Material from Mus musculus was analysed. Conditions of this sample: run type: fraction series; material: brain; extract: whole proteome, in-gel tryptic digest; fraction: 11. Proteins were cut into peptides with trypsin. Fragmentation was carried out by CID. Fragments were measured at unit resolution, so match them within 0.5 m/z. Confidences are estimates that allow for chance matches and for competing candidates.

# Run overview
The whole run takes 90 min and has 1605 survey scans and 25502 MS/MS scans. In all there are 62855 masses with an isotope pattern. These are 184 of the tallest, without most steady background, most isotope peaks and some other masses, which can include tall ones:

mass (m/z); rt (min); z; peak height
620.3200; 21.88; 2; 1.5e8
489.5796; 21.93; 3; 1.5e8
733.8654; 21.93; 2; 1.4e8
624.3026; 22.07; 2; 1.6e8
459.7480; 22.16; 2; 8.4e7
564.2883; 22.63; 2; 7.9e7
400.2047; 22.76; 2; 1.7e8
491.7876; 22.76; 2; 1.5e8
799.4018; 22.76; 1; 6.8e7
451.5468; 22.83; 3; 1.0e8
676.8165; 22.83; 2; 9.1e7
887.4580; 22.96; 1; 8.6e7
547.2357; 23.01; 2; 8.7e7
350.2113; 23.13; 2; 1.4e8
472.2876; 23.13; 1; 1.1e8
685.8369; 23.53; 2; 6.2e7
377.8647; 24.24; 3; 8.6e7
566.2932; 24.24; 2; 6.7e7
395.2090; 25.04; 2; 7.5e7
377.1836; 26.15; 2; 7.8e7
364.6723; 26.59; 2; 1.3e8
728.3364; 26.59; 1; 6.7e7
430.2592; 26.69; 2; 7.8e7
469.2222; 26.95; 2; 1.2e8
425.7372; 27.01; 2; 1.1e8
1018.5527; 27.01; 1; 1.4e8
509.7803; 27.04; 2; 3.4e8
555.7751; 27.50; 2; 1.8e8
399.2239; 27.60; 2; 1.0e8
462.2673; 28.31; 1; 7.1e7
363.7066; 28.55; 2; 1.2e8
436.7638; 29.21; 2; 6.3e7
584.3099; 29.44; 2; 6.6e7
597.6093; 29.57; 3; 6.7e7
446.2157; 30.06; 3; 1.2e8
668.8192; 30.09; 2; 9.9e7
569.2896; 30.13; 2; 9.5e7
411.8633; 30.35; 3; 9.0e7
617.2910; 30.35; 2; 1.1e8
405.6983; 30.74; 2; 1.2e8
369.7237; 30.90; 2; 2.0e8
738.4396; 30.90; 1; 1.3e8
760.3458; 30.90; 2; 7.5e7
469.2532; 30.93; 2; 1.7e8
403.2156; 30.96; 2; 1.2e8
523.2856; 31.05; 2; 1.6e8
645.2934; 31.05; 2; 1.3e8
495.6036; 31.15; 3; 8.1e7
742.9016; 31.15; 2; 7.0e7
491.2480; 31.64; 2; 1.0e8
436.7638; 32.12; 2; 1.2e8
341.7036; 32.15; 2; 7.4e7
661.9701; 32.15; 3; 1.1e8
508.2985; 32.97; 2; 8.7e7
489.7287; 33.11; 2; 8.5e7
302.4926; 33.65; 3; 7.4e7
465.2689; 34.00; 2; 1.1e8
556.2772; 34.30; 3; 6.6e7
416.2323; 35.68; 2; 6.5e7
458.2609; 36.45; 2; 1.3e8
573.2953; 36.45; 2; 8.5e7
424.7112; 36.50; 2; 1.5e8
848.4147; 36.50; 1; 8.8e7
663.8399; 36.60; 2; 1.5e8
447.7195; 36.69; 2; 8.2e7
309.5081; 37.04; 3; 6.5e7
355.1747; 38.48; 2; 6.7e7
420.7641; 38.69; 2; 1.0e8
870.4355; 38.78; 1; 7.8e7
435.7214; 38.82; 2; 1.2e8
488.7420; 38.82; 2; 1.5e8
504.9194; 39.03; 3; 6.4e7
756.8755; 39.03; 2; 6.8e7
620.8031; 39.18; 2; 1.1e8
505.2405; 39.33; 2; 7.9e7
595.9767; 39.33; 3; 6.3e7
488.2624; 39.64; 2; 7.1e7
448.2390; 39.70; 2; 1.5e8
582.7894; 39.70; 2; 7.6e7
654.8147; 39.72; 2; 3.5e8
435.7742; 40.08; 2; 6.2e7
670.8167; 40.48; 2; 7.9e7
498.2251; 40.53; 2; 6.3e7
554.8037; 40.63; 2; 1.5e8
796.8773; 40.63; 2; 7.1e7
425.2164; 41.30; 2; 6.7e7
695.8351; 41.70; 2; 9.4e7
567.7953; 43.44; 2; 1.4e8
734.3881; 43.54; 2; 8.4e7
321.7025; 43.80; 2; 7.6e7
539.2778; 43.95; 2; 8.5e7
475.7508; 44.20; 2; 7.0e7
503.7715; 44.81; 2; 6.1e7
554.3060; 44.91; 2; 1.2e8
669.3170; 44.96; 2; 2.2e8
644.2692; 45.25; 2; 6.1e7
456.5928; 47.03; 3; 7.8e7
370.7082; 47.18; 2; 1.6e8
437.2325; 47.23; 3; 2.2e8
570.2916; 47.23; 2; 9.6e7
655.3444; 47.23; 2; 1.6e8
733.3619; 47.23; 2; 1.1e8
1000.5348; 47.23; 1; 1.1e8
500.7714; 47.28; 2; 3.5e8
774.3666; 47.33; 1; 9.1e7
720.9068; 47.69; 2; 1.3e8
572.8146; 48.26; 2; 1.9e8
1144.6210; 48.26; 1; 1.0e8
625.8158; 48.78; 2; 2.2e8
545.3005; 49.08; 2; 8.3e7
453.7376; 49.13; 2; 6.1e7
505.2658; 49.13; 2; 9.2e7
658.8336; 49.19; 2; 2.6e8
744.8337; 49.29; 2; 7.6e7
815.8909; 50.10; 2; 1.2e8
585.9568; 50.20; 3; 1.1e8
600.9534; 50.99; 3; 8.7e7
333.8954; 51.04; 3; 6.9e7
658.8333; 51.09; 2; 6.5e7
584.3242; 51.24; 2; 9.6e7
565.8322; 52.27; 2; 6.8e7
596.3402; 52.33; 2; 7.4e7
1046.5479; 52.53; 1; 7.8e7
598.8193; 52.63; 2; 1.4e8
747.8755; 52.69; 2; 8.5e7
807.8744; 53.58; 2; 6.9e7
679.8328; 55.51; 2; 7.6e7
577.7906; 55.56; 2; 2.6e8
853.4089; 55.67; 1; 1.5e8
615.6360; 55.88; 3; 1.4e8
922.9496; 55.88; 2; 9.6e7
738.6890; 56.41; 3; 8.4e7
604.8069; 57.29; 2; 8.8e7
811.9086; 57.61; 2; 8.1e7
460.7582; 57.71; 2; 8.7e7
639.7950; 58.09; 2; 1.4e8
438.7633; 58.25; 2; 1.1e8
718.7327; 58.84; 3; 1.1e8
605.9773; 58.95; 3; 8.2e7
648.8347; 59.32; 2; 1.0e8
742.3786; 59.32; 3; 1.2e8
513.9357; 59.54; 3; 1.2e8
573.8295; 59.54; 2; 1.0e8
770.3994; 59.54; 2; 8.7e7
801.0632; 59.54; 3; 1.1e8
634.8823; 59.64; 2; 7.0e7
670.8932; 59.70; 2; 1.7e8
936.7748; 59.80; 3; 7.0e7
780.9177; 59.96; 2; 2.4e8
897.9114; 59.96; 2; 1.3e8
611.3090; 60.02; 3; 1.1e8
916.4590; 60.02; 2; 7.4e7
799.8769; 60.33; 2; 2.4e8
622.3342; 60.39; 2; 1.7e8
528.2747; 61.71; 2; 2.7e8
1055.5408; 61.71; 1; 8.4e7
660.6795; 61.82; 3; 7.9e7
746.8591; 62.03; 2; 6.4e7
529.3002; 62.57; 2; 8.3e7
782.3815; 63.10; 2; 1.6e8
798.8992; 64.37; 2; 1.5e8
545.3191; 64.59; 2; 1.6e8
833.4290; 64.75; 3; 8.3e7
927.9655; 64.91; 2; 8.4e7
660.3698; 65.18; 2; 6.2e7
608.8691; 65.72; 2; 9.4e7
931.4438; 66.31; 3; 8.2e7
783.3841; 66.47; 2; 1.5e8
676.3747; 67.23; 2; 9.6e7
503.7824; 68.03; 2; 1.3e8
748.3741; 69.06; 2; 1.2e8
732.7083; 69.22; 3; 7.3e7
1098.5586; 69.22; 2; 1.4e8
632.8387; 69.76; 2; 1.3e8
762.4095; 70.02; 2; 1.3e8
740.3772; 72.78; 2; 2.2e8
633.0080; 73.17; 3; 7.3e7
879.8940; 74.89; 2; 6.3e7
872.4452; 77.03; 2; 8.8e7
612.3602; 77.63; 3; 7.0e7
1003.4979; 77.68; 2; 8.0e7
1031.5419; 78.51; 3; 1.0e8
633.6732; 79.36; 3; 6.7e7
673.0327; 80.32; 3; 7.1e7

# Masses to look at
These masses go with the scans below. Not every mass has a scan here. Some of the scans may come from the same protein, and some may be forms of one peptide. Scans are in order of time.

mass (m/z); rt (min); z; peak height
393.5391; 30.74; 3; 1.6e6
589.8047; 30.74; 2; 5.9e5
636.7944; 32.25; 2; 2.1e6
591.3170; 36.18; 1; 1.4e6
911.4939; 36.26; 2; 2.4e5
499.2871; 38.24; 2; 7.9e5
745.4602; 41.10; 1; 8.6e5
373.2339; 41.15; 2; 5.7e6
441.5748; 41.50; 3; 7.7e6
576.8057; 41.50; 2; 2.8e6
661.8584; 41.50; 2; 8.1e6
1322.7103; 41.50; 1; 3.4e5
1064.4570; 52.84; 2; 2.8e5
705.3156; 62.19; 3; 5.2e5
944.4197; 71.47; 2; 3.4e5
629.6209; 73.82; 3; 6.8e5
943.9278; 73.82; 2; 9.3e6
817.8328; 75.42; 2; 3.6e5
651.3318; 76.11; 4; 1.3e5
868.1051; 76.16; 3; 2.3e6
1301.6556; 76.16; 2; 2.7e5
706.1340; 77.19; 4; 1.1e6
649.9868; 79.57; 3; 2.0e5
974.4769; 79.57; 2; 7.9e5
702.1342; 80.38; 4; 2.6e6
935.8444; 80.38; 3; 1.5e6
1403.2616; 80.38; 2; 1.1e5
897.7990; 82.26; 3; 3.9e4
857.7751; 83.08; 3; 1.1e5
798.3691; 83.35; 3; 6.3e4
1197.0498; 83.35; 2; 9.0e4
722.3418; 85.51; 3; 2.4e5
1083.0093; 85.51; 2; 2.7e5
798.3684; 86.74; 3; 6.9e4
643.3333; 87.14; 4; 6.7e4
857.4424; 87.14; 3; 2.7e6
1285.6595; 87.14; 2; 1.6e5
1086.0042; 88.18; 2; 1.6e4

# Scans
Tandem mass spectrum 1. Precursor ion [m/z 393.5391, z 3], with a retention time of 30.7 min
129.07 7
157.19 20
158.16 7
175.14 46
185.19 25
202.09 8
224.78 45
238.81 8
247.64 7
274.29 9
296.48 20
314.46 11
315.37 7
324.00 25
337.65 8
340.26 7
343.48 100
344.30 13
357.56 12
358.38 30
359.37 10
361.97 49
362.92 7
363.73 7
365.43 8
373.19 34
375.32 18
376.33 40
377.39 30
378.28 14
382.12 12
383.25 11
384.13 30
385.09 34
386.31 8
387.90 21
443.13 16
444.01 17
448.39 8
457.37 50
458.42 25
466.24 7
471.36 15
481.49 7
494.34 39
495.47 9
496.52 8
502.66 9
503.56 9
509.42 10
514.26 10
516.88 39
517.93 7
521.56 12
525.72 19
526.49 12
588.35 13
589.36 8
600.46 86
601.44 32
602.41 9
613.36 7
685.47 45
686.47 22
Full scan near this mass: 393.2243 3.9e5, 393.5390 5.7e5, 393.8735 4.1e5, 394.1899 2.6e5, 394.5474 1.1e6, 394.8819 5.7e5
Sequences that fit: {"HKVEPMYFK": "confident"}
Explained peaks: {"y5(2+)": 343.48, "y3": 457.37, "b6(2+)": 361.97, "y5": 685.47, "b8(2+)": 516.88, "b4": 494.34, "y5+i": 686.47, "precursor-18(3+)": 387.90, "b5(2+)": 296.48, "y4": 588.35, "y8(2+)": 521.56, "b4+i": 495.47, "b3": 365.43, "y7-18(2+)": 448.39, "b4-18(2+)": 238.81, "b4(2+)": 247.64}

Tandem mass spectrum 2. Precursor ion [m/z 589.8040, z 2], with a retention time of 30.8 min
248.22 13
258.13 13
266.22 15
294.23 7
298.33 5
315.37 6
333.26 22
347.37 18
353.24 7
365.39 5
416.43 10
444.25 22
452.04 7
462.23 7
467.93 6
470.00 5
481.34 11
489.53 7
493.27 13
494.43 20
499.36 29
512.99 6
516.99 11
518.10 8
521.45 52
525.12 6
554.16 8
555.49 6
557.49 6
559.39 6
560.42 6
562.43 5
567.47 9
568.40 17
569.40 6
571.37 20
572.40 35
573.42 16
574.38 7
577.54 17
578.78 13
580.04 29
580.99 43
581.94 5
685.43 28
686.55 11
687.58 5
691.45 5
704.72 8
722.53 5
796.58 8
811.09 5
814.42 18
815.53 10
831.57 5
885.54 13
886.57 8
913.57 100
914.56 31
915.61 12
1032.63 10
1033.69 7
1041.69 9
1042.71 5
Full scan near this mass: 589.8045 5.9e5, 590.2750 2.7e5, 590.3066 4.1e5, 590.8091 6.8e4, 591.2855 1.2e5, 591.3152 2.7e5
The same neutral mass as scan 1, in a different charge state and at about the same time. Shared peaks include that scan's b3, b4, b8(2+), y5 and y8(2+).
Sequences that fit: {"HKVEPMYFK": "confident"}
Explained peaks: {"y7": 913.57, "y8(2+)": 521.45, "precursor-18(2+)": 580.99, "y7+i": 914.56, "y5": 685.43, "y4-17": 571.37, "b4": 494.43, "b3-18": 347.37, "y6": 814.42, "b2": 266.22, "b7": 885.54, "b2-18": 248.22, "b8(2+)": 516.99, "y5+i": 686.55, "b8": 1032.63, "y6+i": 815.53, "y8": 1041.69, "b7+i": 886.57, "b8+i": 1033.69, "y2": 294.23, "y8+i": 1042.71, "b3": 365.39, "b6": 722.53}

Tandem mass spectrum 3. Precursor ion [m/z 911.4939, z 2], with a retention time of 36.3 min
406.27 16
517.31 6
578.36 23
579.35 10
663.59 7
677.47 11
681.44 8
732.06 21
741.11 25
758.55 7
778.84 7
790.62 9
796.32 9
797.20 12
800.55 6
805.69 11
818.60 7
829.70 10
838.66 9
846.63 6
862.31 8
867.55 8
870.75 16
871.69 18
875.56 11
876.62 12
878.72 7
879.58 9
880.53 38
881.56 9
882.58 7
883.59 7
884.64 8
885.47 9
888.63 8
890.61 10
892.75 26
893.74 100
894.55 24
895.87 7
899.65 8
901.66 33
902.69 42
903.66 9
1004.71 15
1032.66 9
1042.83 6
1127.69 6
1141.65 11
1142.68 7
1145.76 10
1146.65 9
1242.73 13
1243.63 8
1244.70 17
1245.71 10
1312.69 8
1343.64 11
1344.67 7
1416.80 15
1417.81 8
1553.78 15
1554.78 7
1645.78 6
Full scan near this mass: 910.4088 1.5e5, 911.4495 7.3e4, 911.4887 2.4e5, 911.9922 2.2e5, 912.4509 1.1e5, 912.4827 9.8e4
Sequences that fit: {"VLEHTTHTLLVGDSATK": "fairly confident"}
Explained peaks: {"precursor-18(2+)": 902.69, "y14(2+)": 741.11, "y6": 578.36, "y14-18(2+)": 732.06, "b11": 1244.70, "y4": 406.27, "y10": 1004.71, "b13": 1416.80, "y12": 1242.73, "y15(2+)": 805.69, "y11": 1141.65, "y7": 677.47, "y13": 1343.64, "b10": 1145.76, "y6+i": 579.35, "b11+i": 1245.71, "y8": 790.62, "b10+i": 1146.65, "b16(2+)": 838.66, "b9": 1032.66, "y9-18": 885.47, "b13+i": 1417.81, "y16(2+)": 862.31, "y12+i": 1243.63, "b6": 681.44, "y11+i": 1142.68, "y13+i": 1344.67, "b7": 818.60, "b10-18": 1127.69, "b7-18": 800.55}

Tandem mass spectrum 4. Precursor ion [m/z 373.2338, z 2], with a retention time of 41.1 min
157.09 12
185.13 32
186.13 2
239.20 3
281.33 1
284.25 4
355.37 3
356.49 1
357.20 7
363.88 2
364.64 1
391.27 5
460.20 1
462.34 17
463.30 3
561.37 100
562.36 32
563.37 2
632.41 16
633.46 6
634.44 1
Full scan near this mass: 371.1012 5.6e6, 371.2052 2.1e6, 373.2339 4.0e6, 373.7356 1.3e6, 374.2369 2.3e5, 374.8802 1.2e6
Sequences that fit: {"IAVAPFK": "confident"}
Explained peaks: {"y5": 561.37, "b2": 185.13, "y5+i": 562.36, "y4": 462.34, "y6": 632.41, "a2": 157.09, "y6+i": 633.46, "y3": 391.27, "b3": 284.25, "b4": 355.37, "y4+i": 463.30}

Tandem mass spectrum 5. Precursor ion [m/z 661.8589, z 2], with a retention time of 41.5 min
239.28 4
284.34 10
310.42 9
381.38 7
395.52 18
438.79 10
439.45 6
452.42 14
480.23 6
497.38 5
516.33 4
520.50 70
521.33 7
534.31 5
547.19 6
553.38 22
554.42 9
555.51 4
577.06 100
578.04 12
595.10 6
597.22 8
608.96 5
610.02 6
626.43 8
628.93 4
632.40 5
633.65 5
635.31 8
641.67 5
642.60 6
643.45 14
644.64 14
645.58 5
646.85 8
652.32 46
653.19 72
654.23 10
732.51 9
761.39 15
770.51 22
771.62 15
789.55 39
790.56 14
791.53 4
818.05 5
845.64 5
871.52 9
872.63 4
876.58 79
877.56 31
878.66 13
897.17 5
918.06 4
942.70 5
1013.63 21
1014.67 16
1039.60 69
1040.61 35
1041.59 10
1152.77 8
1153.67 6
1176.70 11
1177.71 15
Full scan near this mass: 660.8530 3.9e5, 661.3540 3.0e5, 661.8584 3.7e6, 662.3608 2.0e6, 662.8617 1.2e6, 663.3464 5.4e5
Sequences that fit: {"GLIYSHVTAAYK": "confident"}
Explained peaks: {"y10(2+)": 577.06, "y8": 876.58, "precursor-18(2+)": 653.19, "y9(2+)": 520.50, "y9": 1039.60, "y6": 652.32, "y7": 789.55, "y9+i": 1040.61, "y8+i": 877.56, "y5": 553.38, "b7": 770.51, "b10": 1013.63, "y7(2+)": 395.52, "b10+i": 1014.67, "a6": 643.45, "y4": 452.42, "y7+i": 790.56, "b11": 1176.70, "y8(2+)": 438.79, "b3": 284.34, "b8": 871.52, "y2": 310.42, "y5+i": 554.42, "y10": 1152.77, "y3": 381.38, "y10+i": 1153.67, "b9": 942.70, "y11(2+)": 633.65, "b5": 534.31, "b5-18": 516.33, "b8+i": 872.63}

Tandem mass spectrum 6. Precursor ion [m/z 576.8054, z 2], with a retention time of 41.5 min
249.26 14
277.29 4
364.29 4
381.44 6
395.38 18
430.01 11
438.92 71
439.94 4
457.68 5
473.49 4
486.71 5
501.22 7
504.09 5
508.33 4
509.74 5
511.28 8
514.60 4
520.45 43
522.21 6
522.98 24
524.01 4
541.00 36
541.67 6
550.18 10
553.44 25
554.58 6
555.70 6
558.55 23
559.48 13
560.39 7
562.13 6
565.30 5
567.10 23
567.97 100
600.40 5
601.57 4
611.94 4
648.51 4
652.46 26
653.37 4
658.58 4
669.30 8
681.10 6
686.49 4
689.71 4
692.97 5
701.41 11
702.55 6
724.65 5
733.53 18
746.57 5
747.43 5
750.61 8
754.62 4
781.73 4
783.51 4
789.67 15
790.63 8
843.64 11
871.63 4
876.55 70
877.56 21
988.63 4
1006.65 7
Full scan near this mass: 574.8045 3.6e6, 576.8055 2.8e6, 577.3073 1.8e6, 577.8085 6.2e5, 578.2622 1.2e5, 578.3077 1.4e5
Relative to scan 5, this peptide measures about 170.11 Da lighter. The two peak together, so the shorter may have broken off the longer in the ion source. The peaks in common include scan 5's y3, y5, y6, y7, y7(2+), y8, y8(2+) and y9(2+). Moved by the same mass: scan 5's b7 to 600.40 (b5 here), b8 to 701.41 (b6 here), b10 to 843.64 (b8 here), b11 to 1006.65 (b9 here).
Sequences that fit: {"IYSHVTAAYK": "confident"}
Explained peaks: {"precursor-18(2+)": 567.97, "y8(2+)": 438.92, "y8": 876.55, "y9(2+)": 520.45, "y6": 652.46, "y5": 553.44, "y8+i": 877.56, "y7(2+)": 395.38, "y7": 789.67, "a2": 249.26, "y8-18(2+)": 430.01, "b6": 701.41, "b8": 843.64, "y7+i": 790.63, "b9": 1006.65, "b6+i": 702.55, "y5+i": 554.58, "y3": 381.44, "b5": 600.40, "b2": 277.29, "y6+i": 653.37, "b9-18": 988.63}

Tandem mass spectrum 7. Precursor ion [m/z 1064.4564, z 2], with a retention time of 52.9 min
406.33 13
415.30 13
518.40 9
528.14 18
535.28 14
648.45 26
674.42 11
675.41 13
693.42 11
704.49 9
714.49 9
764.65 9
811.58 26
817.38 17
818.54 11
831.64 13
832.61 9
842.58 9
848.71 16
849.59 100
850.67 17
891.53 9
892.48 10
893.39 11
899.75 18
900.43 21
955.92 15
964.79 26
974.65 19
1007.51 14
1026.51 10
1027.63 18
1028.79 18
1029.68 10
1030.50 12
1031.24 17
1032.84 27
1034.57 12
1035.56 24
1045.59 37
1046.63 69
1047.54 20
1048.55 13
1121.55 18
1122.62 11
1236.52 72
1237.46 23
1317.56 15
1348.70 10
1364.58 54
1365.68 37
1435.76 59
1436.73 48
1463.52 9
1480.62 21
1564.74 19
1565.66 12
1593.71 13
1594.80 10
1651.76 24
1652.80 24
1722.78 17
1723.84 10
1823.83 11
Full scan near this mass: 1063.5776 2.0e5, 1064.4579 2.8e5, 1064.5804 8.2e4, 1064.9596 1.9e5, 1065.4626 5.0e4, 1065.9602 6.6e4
Sequences that fit: {"AEEFSEAQDM[Oxidation]YYLETSAK": "confident"}
Explained peaks: {"y10": 1236.52, "y12": 1435.76, "y11": 1364.58, "y12+i": 1436.73, "y11+i": 1365.68, "y7": 811.58, "y16(2+)": 964.79, "y6": 648.45, "y14+i": 1652.80, "y14": 1651.76, "y10+i": 1237.46, "b12": 1480.62, "y13": 1564.74, "y8": 974.65, "y9": 1121.55, "b14": 1722.78, "b11": 1317.56, "y5": 535.28, "b9": 1007.51, "b6-18": 675.41, "b13": 1593.71, "y4": 406.33, "y13+i": 1565.66, "b6": 693.42, "b15": 1823.83, "y9+i": 1122.62, "b8": 892.48, "b14+i": 1723.84, "b13+i": 1594.80, "b12-17": 1463.52}

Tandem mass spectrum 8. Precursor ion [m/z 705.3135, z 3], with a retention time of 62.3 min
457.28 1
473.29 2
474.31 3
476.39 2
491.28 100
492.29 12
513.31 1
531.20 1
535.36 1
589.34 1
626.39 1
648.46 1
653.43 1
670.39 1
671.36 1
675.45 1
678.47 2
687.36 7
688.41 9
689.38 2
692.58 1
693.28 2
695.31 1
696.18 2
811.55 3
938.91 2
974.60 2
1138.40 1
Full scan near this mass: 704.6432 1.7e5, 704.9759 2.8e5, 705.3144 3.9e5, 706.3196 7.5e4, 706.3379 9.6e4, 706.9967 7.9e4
Sequences that fit: {"AEEFSEAQDMYYLETSAK as its M+2 isotope": "fairly confident"}
Explained peaks: {"y7": 811.55, "y8": 974.60}

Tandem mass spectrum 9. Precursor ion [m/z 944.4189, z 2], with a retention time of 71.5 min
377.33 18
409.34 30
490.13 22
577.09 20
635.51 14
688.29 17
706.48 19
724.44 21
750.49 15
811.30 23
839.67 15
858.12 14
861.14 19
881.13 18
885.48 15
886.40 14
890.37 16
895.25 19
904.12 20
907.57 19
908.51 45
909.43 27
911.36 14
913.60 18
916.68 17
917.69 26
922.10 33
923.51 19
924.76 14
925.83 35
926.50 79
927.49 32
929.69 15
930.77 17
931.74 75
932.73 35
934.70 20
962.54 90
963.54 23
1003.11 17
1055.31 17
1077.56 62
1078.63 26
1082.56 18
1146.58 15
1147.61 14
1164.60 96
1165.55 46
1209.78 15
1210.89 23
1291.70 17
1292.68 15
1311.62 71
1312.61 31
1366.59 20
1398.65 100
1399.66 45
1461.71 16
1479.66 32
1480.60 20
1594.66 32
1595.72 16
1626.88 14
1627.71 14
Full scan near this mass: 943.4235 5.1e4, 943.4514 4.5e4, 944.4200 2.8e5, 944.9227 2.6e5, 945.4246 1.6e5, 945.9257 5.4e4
Sequences that fit: {"TC[Carbamidomethyl]DISFSDPDDLLN[Deamidated]FK": "confident"}
Explained peaks: {"y12": 1398.65, "y10": 1164.60, "y8": 962.54, "b8": 926.50, "y11": 1311.62, "y9": 1077.56, "y10+i": 1165.55, "y12+i": 1399.66, "b13": 1479.66, "b14": 1594.66, "b8+i": 927.49, "y11+i": 1312.61, "y3": 409.34, "y9+i": 1078.63, "y8+i": 963.54, "b7": 811.30, "b4": 490.13, "b6": 724.44, "b13+i": 1480.60, "b12": 1366.59, "b14+i": 1595.72, "b13-18": 1461.71, "y10-18": 1146.58, "y6": 750.49, "y5": 635.51, "y14+i": 1627.71, "y14": 1626.88}

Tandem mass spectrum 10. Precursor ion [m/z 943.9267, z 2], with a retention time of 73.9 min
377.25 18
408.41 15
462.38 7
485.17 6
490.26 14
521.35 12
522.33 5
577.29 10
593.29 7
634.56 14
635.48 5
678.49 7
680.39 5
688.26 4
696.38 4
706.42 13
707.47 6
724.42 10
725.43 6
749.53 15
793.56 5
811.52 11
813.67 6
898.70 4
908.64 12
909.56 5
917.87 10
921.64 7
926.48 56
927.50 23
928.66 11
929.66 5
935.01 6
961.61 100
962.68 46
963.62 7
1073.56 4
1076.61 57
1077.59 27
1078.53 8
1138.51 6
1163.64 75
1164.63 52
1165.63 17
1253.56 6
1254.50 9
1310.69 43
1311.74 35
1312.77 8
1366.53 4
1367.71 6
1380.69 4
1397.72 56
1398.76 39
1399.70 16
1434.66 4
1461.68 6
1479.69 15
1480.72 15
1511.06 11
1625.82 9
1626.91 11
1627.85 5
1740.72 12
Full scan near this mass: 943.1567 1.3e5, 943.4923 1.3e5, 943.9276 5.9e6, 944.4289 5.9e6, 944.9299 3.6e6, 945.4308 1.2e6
Against scan 9, the neutral mass is about 0.98 Da lighter. The peaks in common include that scan's b4, b6, b7, b8, b12 and b13.
Sequences that fit: {"TC[Carbamidomethyl]DISFSDPDDLLNFK": "confident"}
Explained peaks: {"y8": 961.61, "y10": 1163.64, "y9": 1076.61, "y12": 1397.72, "b8": 926.48, "y10+i": 1164.63, "y8+i": 962.68, "y11": 1310.69, "y12+i": 1398.76, "y11+i": 1311.74, "y9+i": 1077.59, "b8+i": 927.50, "b3": 377.25, "y6": 749.53, "y3": 408.41, "b13+i": 1480.72, "b13": 1479.69, "b4": 490.26, "y5": 634.56, "b6-18": 706.42, "y4": 521.35, "b15": 1740.72, "y14+i": 1626.91, "b7": 811.52, "b6": 724.42, "b5": 577.29, "y14": 1625.82, "a4": 462.38, "b6-18+i": 707.47, "b11": 1253.56, "b13-18": 1461.68, "b6+i": 725.43, "b10": 1138.51, "precursor-18(2+)": 935.01, "y14(2+)": 813.67, "y4+i": 522.33, "y5+i": 635.48, "b12": 1366.53, "a6": 696.38, "y12-17": 1380.69}

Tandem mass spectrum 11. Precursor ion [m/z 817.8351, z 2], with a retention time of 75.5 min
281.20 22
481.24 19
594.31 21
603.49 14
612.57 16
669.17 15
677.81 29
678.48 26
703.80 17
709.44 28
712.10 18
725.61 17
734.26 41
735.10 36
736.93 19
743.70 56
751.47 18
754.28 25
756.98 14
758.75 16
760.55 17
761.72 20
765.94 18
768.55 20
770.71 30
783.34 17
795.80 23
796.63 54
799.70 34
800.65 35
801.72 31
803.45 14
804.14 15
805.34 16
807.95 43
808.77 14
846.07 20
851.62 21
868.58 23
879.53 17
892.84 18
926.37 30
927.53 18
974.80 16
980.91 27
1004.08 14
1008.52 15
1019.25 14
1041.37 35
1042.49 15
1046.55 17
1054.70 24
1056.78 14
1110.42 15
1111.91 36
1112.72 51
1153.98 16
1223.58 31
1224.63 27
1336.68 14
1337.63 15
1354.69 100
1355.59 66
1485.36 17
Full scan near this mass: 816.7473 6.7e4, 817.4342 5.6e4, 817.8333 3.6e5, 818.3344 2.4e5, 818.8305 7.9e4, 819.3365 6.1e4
Sequences that fit: {"IDMYADGTQDLMMM": "confident"}
Explained peaks: {"b12": 1354.69, "b12+i": 1355.59, "y10": 1112.72, "y9": 1041.37, "b11": 1223.58, "y8": 926.37, "b6": 709.44, "b11+i": 1224.63, "y2": 281.20, "b5": 594.31, "y6": 768.55, "y8+i": 927.53, "y9+i": 1042.49, "b12-17": 1337.63, "b10": 1110.42, "b12-18": 1336.68}

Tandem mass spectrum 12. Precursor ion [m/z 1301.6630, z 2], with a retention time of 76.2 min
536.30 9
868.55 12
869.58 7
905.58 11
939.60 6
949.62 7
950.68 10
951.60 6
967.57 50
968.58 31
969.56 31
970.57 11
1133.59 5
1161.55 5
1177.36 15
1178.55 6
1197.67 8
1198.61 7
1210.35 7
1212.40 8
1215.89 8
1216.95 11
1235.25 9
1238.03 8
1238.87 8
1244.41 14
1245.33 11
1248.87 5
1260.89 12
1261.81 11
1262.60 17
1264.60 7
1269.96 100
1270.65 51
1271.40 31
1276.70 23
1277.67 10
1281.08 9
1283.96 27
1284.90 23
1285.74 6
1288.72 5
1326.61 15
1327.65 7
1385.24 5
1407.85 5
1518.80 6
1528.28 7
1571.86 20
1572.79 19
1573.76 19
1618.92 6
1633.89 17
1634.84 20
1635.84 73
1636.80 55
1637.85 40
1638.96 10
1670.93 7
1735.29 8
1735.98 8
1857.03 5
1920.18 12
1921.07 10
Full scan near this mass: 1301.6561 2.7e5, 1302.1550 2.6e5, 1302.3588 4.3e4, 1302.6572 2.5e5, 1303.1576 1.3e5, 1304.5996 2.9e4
Sequences that fit: {"DGHLLFGQVPLVEIDGM[Oxidation]M[Oxidation]LTQTR": "fairly confident"}
Explained peaks: {"y14": 1635.84, "y14+i": 1636.80, "b9": 967.57, "b9+i": 968.58, "b12": 1276.70, "b15+i": 1634.84, "b15": 1633.89, "y11": 1326.61, "y22(2+)": 1244.41, "y17": 1920.18, "b8": 868.55, "y17+i": 1921.07, "b12+i": 1277.67, "y22-18(2+)": 1235.25, "b5": 536.30, "y10": 1197.67, "y21(2+)": 1215.89, "b8+i": 869.58, "b9-18": 949.62, "y11+i": 1327.65, "y10+i": 1198.61, "a9": 939.60, "b14": 1518.80, "y14-17": 1618.92}

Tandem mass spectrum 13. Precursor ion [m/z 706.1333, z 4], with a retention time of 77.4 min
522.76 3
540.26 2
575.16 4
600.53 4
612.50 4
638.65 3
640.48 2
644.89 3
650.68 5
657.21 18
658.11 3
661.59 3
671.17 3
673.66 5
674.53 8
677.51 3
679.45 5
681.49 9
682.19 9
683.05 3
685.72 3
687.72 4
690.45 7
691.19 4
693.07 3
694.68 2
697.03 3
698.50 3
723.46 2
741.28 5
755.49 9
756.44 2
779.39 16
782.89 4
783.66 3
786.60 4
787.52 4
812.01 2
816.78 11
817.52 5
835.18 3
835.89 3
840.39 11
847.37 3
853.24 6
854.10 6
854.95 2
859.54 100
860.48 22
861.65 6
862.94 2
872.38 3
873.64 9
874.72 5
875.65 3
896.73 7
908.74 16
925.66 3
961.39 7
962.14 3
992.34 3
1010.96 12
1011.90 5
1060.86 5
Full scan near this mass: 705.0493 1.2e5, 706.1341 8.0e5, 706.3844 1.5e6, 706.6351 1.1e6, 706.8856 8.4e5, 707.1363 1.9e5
Sequences that fit: {"VM[Oxidation]GALNTVVENLHDPDKVSSVLALVGK": "confident"}
Explained peaks: {"y25(3+)": 859.54, "y13(2+)": 657.21, "b22(3+)": 779.39, "y19(2+)": 1010.96, "y23(3+)": 816.78, "y24(3+)": 840.39, "b14(2+)": 755.49, "y7-18": 681.49, "y9": 873.64, "y9+i": 874.72, "y8": 786.60, "y6": 600.53}

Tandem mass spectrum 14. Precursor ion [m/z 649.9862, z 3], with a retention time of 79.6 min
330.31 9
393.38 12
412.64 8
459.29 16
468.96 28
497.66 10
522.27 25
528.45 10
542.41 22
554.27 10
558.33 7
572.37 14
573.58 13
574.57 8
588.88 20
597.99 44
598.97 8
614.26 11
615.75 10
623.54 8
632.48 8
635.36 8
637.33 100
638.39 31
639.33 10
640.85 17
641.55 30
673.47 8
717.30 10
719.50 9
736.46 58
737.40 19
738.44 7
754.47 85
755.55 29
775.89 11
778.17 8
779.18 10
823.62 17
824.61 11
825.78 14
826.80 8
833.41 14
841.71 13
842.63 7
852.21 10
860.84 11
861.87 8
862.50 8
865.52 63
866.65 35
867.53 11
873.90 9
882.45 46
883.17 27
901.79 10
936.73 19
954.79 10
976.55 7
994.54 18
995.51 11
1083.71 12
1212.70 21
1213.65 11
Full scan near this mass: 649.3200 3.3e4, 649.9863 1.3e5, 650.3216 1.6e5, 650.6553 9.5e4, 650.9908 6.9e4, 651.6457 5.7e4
Sequences that fit: {"ALVEDIISLEEVDEDMK": "confident"}
Explained peaks: {"y5": 637.33, "b7": 754.47, "y7": 865.52, "y6": 736.46, "y15(2+)": 882.45, "y10(2+)": 597.99, "y7+i": 866.65, "y5+i": 638.39, "b6": 641.55, "b7+i": 755.55, "b9-18(2+)": 468.96, "y4": 522.27, "b10(2+)": 542.41, "b11": 1212.70, "y6+i": 737.40, "y8": 994.54, "b8": 841.71, "b10": 1083.71, "y3": 393.38, "y8+i": 995.51, "b11+i": 1213.65, "y8(2+)": 497.66, "b16(2+)": 901.79, "y9(2+)": 554.27, "b9": 954.79, "b5": 528.45, "b6-18": 623.54, "b8+i": 842.63, "y8-18": 976.55}

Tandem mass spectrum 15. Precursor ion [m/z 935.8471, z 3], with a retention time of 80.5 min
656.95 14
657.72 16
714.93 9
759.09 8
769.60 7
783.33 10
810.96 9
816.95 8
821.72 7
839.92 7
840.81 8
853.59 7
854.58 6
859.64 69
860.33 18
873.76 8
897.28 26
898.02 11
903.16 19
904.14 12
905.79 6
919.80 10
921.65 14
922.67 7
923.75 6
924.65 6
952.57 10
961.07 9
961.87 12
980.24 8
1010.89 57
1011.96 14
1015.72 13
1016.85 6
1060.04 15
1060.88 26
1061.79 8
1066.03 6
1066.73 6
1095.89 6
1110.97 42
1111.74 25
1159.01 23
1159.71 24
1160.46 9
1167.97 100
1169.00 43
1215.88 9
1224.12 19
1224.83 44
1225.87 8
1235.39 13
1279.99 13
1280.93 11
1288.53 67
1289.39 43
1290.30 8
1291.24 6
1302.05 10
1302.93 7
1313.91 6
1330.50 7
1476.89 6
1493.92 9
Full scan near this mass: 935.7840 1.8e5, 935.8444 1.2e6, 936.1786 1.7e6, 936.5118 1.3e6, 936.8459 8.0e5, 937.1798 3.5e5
Sequences that fit: {"VMGALNTVVENLHDPDKVSSVLALVGK": "confident"}
Explained peaks: {"y22(2+)": 1167.97, "y25(2+)": 1288.53, "y19(2+) or b19(2+)": 1010.89, "y21(2+)": 1110.97, "y26(3+)": 903.16, "y23(2+)": 1224.12, "y20(2+)": 1060.04, "y13(2+)": 656.95, "y15(2+)": 783.33, "b25(2+)": 1302.05, "b14": 1493.92, "y18(2+)": 961.07, "y12 or y23-17(2+)": 1215.88, "b26(2+)": 1330.50}

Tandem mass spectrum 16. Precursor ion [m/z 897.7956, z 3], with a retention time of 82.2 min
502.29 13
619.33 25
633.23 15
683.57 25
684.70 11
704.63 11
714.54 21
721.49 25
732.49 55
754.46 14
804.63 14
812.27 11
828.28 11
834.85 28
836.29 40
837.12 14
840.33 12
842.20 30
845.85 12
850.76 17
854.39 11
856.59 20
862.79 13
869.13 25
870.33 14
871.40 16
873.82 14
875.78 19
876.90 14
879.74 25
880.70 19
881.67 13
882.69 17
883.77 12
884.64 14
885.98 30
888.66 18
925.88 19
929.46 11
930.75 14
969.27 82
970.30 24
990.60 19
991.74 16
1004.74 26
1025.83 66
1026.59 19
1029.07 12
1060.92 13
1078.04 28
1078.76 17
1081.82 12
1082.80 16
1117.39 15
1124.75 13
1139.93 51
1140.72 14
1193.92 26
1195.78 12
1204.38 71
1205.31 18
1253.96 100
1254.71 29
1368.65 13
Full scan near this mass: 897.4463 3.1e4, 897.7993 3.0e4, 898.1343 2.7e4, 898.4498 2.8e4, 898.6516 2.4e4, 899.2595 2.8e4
Sequences that fit: {"ALVEDIISLEEVDEDM[Oxidation]KSVVEALK as its M+1 isotope": "fairly confident"}
Explained peaks: {"y22(2+)": 1253.96, "y17(2+)": 969.27, "y21(2+)": 1204.38, "y18(2+)": 1025.83, "y20(2+)": 1139.93, "b15(2+) or y22(3+)": 836.29, "y15(2+)": 869.13, "y14(2+)": 804.63, "b7": 754.46}

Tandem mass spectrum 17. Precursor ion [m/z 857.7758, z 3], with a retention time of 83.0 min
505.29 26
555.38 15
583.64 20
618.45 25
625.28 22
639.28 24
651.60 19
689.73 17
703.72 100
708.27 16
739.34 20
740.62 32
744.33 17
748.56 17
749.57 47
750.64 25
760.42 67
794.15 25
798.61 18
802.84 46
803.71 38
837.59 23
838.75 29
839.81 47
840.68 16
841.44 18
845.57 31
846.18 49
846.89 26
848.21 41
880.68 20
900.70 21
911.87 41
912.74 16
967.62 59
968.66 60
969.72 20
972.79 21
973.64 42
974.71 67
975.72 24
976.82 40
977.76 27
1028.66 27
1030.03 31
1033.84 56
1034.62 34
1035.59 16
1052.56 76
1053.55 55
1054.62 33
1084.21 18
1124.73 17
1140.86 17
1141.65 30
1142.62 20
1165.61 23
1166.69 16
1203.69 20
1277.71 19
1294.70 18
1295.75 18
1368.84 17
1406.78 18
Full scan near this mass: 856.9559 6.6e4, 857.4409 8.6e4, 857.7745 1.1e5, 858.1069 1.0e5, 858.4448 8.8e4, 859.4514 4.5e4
Sequences that fit: {"DGHLLFGQVPLVEIDGMMLTQTR as its M+1 isotope": "tentative", "DGHLLFGQ[Deamidated]VPLVEIDGMMLTQTR": "doubtful"}
Either deamidation, or the instrument picked a heavier isotope.
Explained peaks (best match): {"b13(2+)": 703.72, "y9": 1052.56, "b9": 967.62, "b19(2+)": 1033.84, "y9+i": 1053.55, "b16(2+)": 846.18, "y6": 749.57, "y14(2+)": 802.84, "b17(2+)": 911.87, "b7": 740.62, "y4": 505.29, "y5": 618.45, "y6+i": 750.64, "y10": 1165.61, "y10(2+)": 583.64, "y7": 880.68, "y11": 1294.70, "b20(2+)": 1084.21, "y11+i": 1295.75, "y10+i": 1166.69}

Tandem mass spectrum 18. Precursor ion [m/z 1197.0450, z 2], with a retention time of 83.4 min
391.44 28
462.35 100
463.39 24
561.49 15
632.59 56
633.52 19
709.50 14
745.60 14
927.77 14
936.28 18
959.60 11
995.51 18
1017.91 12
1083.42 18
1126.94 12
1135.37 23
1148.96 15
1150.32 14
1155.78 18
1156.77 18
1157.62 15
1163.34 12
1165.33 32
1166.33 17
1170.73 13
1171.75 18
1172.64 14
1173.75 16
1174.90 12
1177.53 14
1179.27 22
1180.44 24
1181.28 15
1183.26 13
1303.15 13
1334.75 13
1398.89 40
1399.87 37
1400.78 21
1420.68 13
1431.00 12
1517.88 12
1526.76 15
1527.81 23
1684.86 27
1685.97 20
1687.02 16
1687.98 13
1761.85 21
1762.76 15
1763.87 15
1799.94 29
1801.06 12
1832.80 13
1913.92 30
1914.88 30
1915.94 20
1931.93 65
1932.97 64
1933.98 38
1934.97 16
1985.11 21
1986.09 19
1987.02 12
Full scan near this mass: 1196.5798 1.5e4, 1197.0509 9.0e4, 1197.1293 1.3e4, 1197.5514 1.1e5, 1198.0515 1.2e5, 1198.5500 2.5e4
Compared with scan 11, the neutral mass is about 758.42 Da heavier. The peaks in common include scan 11's b6. Shifted by that mass: that scan's y6 to 1526.76 (y13 here), y8 to 1684.86 (y15 here), y9 to 1799.94 (y16 here).
Sequences that fit: {"IDMYADGTQDLM[Oxidation]M[Oxidation]MIAVAPFK": "fairly confident", "IDMYADGTQDLM[Oxidation]MM[Oxidation]IAVAPFK": "doubtful"}
The peaks do not settle the modification site.
Explained peaks (best match): {"y4": 462.35, "b17": 1931.93, "b17+i": 1932.97, "y6": 632.59, "y12": 1398.89, "y12+i": 1399.87, "b17-18": 1913.92, "y16": 1799.94, "y3": 391.44, "y15": 1684.86, "y4+i": 463.39, "b15": 1761.85, "y15+i": 1685.97, "y6+i": 633.52, "y17(2+)": 936.28, "b9": 995.51, "y5": 561.49, "b15+i": 1762.76, "y13": 1526.76, "b6": 709.50, "y7": 745.60, "y10": 1170.73, "b16": 1832.80, "y16+i": 1801.06}

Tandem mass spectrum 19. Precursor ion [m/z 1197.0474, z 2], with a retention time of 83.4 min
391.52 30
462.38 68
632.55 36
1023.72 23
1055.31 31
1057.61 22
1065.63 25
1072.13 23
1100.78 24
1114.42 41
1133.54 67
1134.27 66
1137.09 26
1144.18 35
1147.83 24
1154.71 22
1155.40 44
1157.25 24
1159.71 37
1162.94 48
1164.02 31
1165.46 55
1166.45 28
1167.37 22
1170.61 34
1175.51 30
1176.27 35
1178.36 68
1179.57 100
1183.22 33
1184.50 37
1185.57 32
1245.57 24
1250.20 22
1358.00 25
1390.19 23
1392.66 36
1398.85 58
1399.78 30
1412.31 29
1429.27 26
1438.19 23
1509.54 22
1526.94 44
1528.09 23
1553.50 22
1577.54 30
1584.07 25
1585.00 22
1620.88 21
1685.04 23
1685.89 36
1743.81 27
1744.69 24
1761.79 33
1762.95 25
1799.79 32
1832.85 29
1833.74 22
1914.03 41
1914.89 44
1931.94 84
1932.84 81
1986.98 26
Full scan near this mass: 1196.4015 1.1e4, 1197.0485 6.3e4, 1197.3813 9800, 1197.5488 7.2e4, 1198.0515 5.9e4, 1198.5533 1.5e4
The same precursor as scan 18 and at about the same time. The peaks in common include that scan's y3, y4, y6, y10, y12, y13, y15 and y16.
Sequences that fit: {"IDMYADGTQDLM[Oxidation]M[Oxidation]MIAVAPFK": "leaning", "IDMYADGTQDLM[Oxidation]MM[Oxidation]IAVAPFK": "doubtful"}
The peaks do not settle the modification site.
Explained peaks (best match): {"b17": 1931.94, "b17+i": 1932.84, "y4": 462.38, "y12": 1398.85, "y13": 1526.94, "y6": 632.55, "y10": 1170.61, "b15": 1761.79, "y16": 1799.79, "y12+i": 1399.78, "y3": 391.52, "b16": 1832.85, "b15-18": 1743.81, "b15+i": 1762.95, "b15-18+i": 1744.69, "y13+i": 1528.09, "y9": 1023.72, "y15": 1685.04, "b16+i": 1833.74}

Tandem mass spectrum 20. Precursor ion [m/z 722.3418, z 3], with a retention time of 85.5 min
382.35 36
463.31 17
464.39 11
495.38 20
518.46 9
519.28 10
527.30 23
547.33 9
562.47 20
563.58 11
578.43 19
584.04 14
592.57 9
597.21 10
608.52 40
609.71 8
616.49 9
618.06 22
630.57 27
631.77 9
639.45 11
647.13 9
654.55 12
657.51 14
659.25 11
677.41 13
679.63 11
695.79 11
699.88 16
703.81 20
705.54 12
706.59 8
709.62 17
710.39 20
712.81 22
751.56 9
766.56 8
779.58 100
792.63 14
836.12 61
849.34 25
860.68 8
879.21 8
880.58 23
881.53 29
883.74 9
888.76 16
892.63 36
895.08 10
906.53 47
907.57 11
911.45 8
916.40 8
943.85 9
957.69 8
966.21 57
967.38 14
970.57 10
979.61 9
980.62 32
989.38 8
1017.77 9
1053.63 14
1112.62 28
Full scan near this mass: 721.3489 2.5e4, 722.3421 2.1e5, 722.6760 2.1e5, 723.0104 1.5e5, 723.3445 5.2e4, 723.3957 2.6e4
Sequences that fit: {"AYFILDEFLM[Oxidation]GGDVQDTSK": "confident"}
Explained peaks: {"y14(2+)": 779.58, "y15(2+)": 836.12, "y17(2+)": 966.21, "y9": 906.53, "b5": 608.52, "b3": 382.35, "y16(2+)": 892.63, "b9": 1112.62, "b10(2+)": 630.57, "y10(2+)": 527.30, "b4": 495.38, "y5": 578.43, "y11(2+)": 584.04, "y7": 792.63, "y10": 1053.63, "y12(2+)": 657.51, "y6": 677.41, "b6-18": 705.54, "y9+i": 907.57, "b5+i": 609.71}

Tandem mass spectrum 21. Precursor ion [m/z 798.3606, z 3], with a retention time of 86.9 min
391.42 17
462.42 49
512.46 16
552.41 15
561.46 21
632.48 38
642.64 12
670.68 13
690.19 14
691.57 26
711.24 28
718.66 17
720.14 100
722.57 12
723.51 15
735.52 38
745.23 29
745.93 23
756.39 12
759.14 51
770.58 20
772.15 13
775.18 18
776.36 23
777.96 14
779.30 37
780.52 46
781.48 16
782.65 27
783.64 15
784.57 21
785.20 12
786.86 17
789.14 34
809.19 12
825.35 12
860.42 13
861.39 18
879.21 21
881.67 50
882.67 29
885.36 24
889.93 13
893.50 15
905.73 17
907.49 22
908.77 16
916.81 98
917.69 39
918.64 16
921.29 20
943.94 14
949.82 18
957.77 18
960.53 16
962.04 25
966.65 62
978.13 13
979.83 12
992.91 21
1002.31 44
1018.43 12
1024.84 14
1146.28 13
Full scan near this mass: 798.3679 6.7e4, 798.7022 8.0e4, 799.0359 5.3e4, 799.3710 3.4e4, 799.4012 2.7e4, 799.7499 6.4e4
Same neutral mass as scan 18, at another charge, but 3 min later. Recurring here: scan 18's y3, y4, y5 and y6.
Sequences that fit: {"IDMYADGTQDLM[Oxidation]M[Oxidation]MIAVAPFK": "tentative", "IDM[Oxidation]YADGTQDLMM[Oxidation]MIAVAPFK": "doubtful", "IDM[Oxidation]YADGTQDLM[Oxidation]MMIAVAPFK": "doubtful", "IDMYADGTQDLM[Oxidation]MM[Oxidation]IAVAPFK": "doubtful"}
The peaks do not settle the modification site.
Explained peaks (best match): {"b16(2+)": 916.81, "b17(2+)": 966.65, "b13(2+)": 759.14, "b15(2+)": 881.67, "y4": 462.42, "b18(2+)": 1002.31, "y6": 632.48, "y5": 561.46, "y3": 391.42, "y11(2+)": 642.64}

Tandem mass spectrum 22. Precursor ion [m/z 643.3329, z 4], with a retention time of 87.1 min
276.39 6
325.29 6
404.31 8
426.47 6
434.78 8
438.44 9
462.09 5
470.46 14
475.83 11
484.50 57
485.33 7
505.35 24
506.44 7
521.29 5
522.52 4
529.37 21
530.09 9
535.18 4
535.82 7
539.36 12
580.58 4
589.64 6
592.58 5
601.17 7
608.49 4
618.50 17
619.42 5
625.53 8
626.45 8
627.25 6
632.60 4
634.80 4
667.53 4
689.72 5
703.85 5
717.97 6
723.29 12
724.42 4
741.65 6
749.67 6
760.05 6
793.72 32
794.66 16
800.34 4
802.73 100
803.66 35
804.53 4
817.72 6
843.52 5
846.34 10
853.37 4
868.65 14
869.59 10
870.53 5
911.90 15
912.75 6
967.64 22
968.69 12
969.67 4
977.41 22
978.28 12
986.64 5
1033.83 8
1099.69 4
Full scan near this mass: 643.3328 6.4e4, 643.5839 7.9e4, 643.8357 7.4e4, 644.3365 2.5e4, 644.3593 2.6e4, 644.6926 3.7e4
Sequences that fit: {"DGHLLFGQVPLVEIDGMMLTQTR": "confident"}
Explained peaks: {"y14(2+)": 802.73, "b9(2+)": 484.50, "y14-18(2+)": 793.72, "y4": 505.35, "b18(2+)": 977.41, "b9": 967.64, "y5": 618.50, "b17(2+)": 911.90, "b8": 868.65, "b9+i": 968.69, "b16(2+)": 846.34, "b8(2+)": 434.78, "y3": 404.31, "b19(2+)": 1033.83, "y4+i": 506.44, "y2": 276.39, "b15(2+)": 817.72, "b14(2+)": 760.05, "y5+i": 619.42}

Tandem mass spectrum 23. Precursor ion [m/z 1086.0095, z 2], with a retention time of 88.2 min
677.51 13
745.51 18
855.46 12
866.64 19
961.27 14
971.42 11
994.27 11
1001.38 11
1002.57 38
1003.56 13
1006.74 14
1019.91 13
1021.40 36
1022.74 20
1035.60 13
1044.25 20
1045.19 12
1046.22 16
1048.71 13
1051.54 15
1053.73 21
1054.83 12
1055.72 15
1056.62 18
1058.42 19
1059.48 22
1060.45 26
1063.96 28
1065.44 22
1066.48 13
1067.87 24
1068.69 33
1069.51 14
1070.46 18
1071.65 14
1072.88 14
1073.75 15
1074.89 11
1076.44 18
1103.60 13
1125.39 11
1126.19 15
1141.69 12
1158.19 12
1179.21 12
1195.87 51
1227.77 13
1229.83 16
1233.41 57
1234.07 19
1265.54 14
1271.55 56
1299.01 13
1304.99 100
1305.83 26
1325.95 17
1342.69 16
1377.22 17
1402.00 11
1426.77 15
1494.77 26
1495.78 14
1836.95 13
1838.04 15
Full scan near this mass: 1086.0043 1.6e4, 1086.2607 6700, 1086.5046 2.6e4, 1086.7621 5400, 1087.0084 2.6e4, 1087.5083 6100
Sequences that fit: no confident match

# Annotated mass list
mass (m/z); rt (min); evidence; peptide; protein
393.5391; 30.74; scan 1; HKVEPMYFK; Cygb
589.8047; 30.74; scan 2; HKVEPMYFK; Cygb
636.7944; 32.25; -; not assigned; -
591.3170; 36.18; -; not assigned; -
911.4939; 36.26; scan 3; VLEHTTHTLLVGDSATK; Aga
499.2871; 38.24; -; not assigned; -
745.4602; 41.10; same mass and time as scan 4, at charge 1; IAVAPFK; Gsta4
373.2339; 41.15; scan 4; IAVAPFK; Gsta4
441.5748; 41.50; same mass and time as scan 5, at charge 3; GLIYSHVTAAYK; Cygb
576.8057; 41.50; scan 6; IYSHVTAAYK; Cygb
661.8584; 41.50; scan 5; GLIYSHVTAAYK; Cygb
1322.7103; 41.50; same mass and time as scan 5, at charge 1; GLIYSHVTAAYK; Cygb
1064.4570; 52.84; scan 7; AEEFSEAQDM[Oxidation]YYLETSAK; Rab30
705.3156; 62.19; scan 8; AEEFSEAQDMYYLETSAK as its M+2 isotope; Rab30
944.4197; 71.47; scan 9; TC[Carbamidomethyl]DISFSDPDDLLN[Deamidated]FK; Ube2m
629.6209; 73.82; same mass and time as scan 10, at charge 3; TC[Carbamidomethyl]DISFSDPDDLLNFK; Ube2m
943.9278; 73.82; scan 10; TC[Carbamidomethyl]DISFSDPDDLLNFK; Ube2m
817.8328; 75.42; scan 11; IDMYADGTQDLMMM; Gsta4
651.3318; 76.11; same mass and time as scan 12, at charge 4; DGHLLFGQVPLVEIDGM[Oxidation]M[Oxidation]LTQTR; Gsta4
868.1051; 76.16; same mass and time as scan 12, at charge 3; DGHLLFGQVPLVEIDGM[Oxidation]M[Oxidation]LTQTR; Gsta4
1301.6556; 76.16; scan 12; DGHLLFGQVPLVEIDGM[Oxidation]M[Oxidation]LTQTR; Gsta4
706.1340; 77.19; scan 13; VM[Oxidation]GALNTVVENLHDPDKVSSVLALVGK; Cygb
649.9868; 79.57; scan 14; ALVEDIISLEEVDEDMK; Mrrf
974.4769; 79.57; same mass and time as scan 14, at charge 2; ALVEDIISLEEVDEDMK; Mrrf
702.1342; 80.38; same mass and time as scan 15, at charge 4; VMGALNTVVENLHDPDKVSSVLALVGK; Cygb
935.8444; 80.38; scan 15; VMGALNTVVENLHDPDKVSSVLALVGK; Cygb
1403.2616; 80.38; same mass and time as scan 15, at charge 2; VMGALNTVVENLHDPDKVSSVLALVGK; Cygb
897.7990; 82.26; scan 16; ALVEDIISLEEVDEDM[Oxidation]KSVVEALK as its M+1 isotope; Mrrf
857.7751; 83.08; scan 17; DGHLLFGQVPLVEIDGMMLTQTR as its M+1 isotope (only a guess); Gsta4, if the peptide is right
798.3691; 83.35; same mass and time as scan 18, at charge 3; IDMYADGTQDLM[Oxidation]M[Oxidation]MIAVAPFK (site uncertain); Gsta4
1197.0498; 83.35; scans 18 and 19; IDMYADGTQDLM[Oxidation]M[Oxidation]MIAVAPFK (site uncertain); Gsta4
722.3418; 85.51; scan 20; AYFILDEFLM[Oxidation]GGDVQDTSK; Ap1s1
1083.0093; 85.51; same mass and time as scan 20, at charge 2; AYFILDEFLM[Oxidation]GGDVQDTSK; Ap1s1
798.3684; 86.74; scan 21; IDMYADGTQDLM[Oxidation]M[Oxidation]MIAVAPFK (site uncertain); Gsta4
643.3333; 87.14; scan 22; DGHLLFGQVPLVEIDGMMLTQTR; Gsta4
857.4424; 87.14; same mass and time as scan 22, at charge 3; DGHLLFGQVPLVEIDGMMLTQTR; Gsta4
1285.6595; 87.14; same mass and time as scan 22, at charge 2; DGHLLFGQVPLVEIDGMMLTQTR; Gsta4
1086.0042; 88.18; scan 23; not assigned; -

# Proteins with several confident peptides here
- Scans 1, 2, 5, 6, 13 and 15: 4 peptides of Cytoglobin (Cygb, Q9CX80). These scans cover residues 85-111, 117-125 and 156-167 of its 190 residues.
- Scans 4, 11, 12, 18, 19, 21 and 22: 4 peptides of Glutathione S-transferase A4 (Gsta4, P24472). These scans cover residues 47-69 and 92-112 of its 222 residues. Scan 17 may belong here too.
- Scans 14 and 16: 2 peptides of Ribosome-recycling factor, mitochondrial (Mrrf, Q9D6S7). These scans cover residues 77-100 of its 262 residues.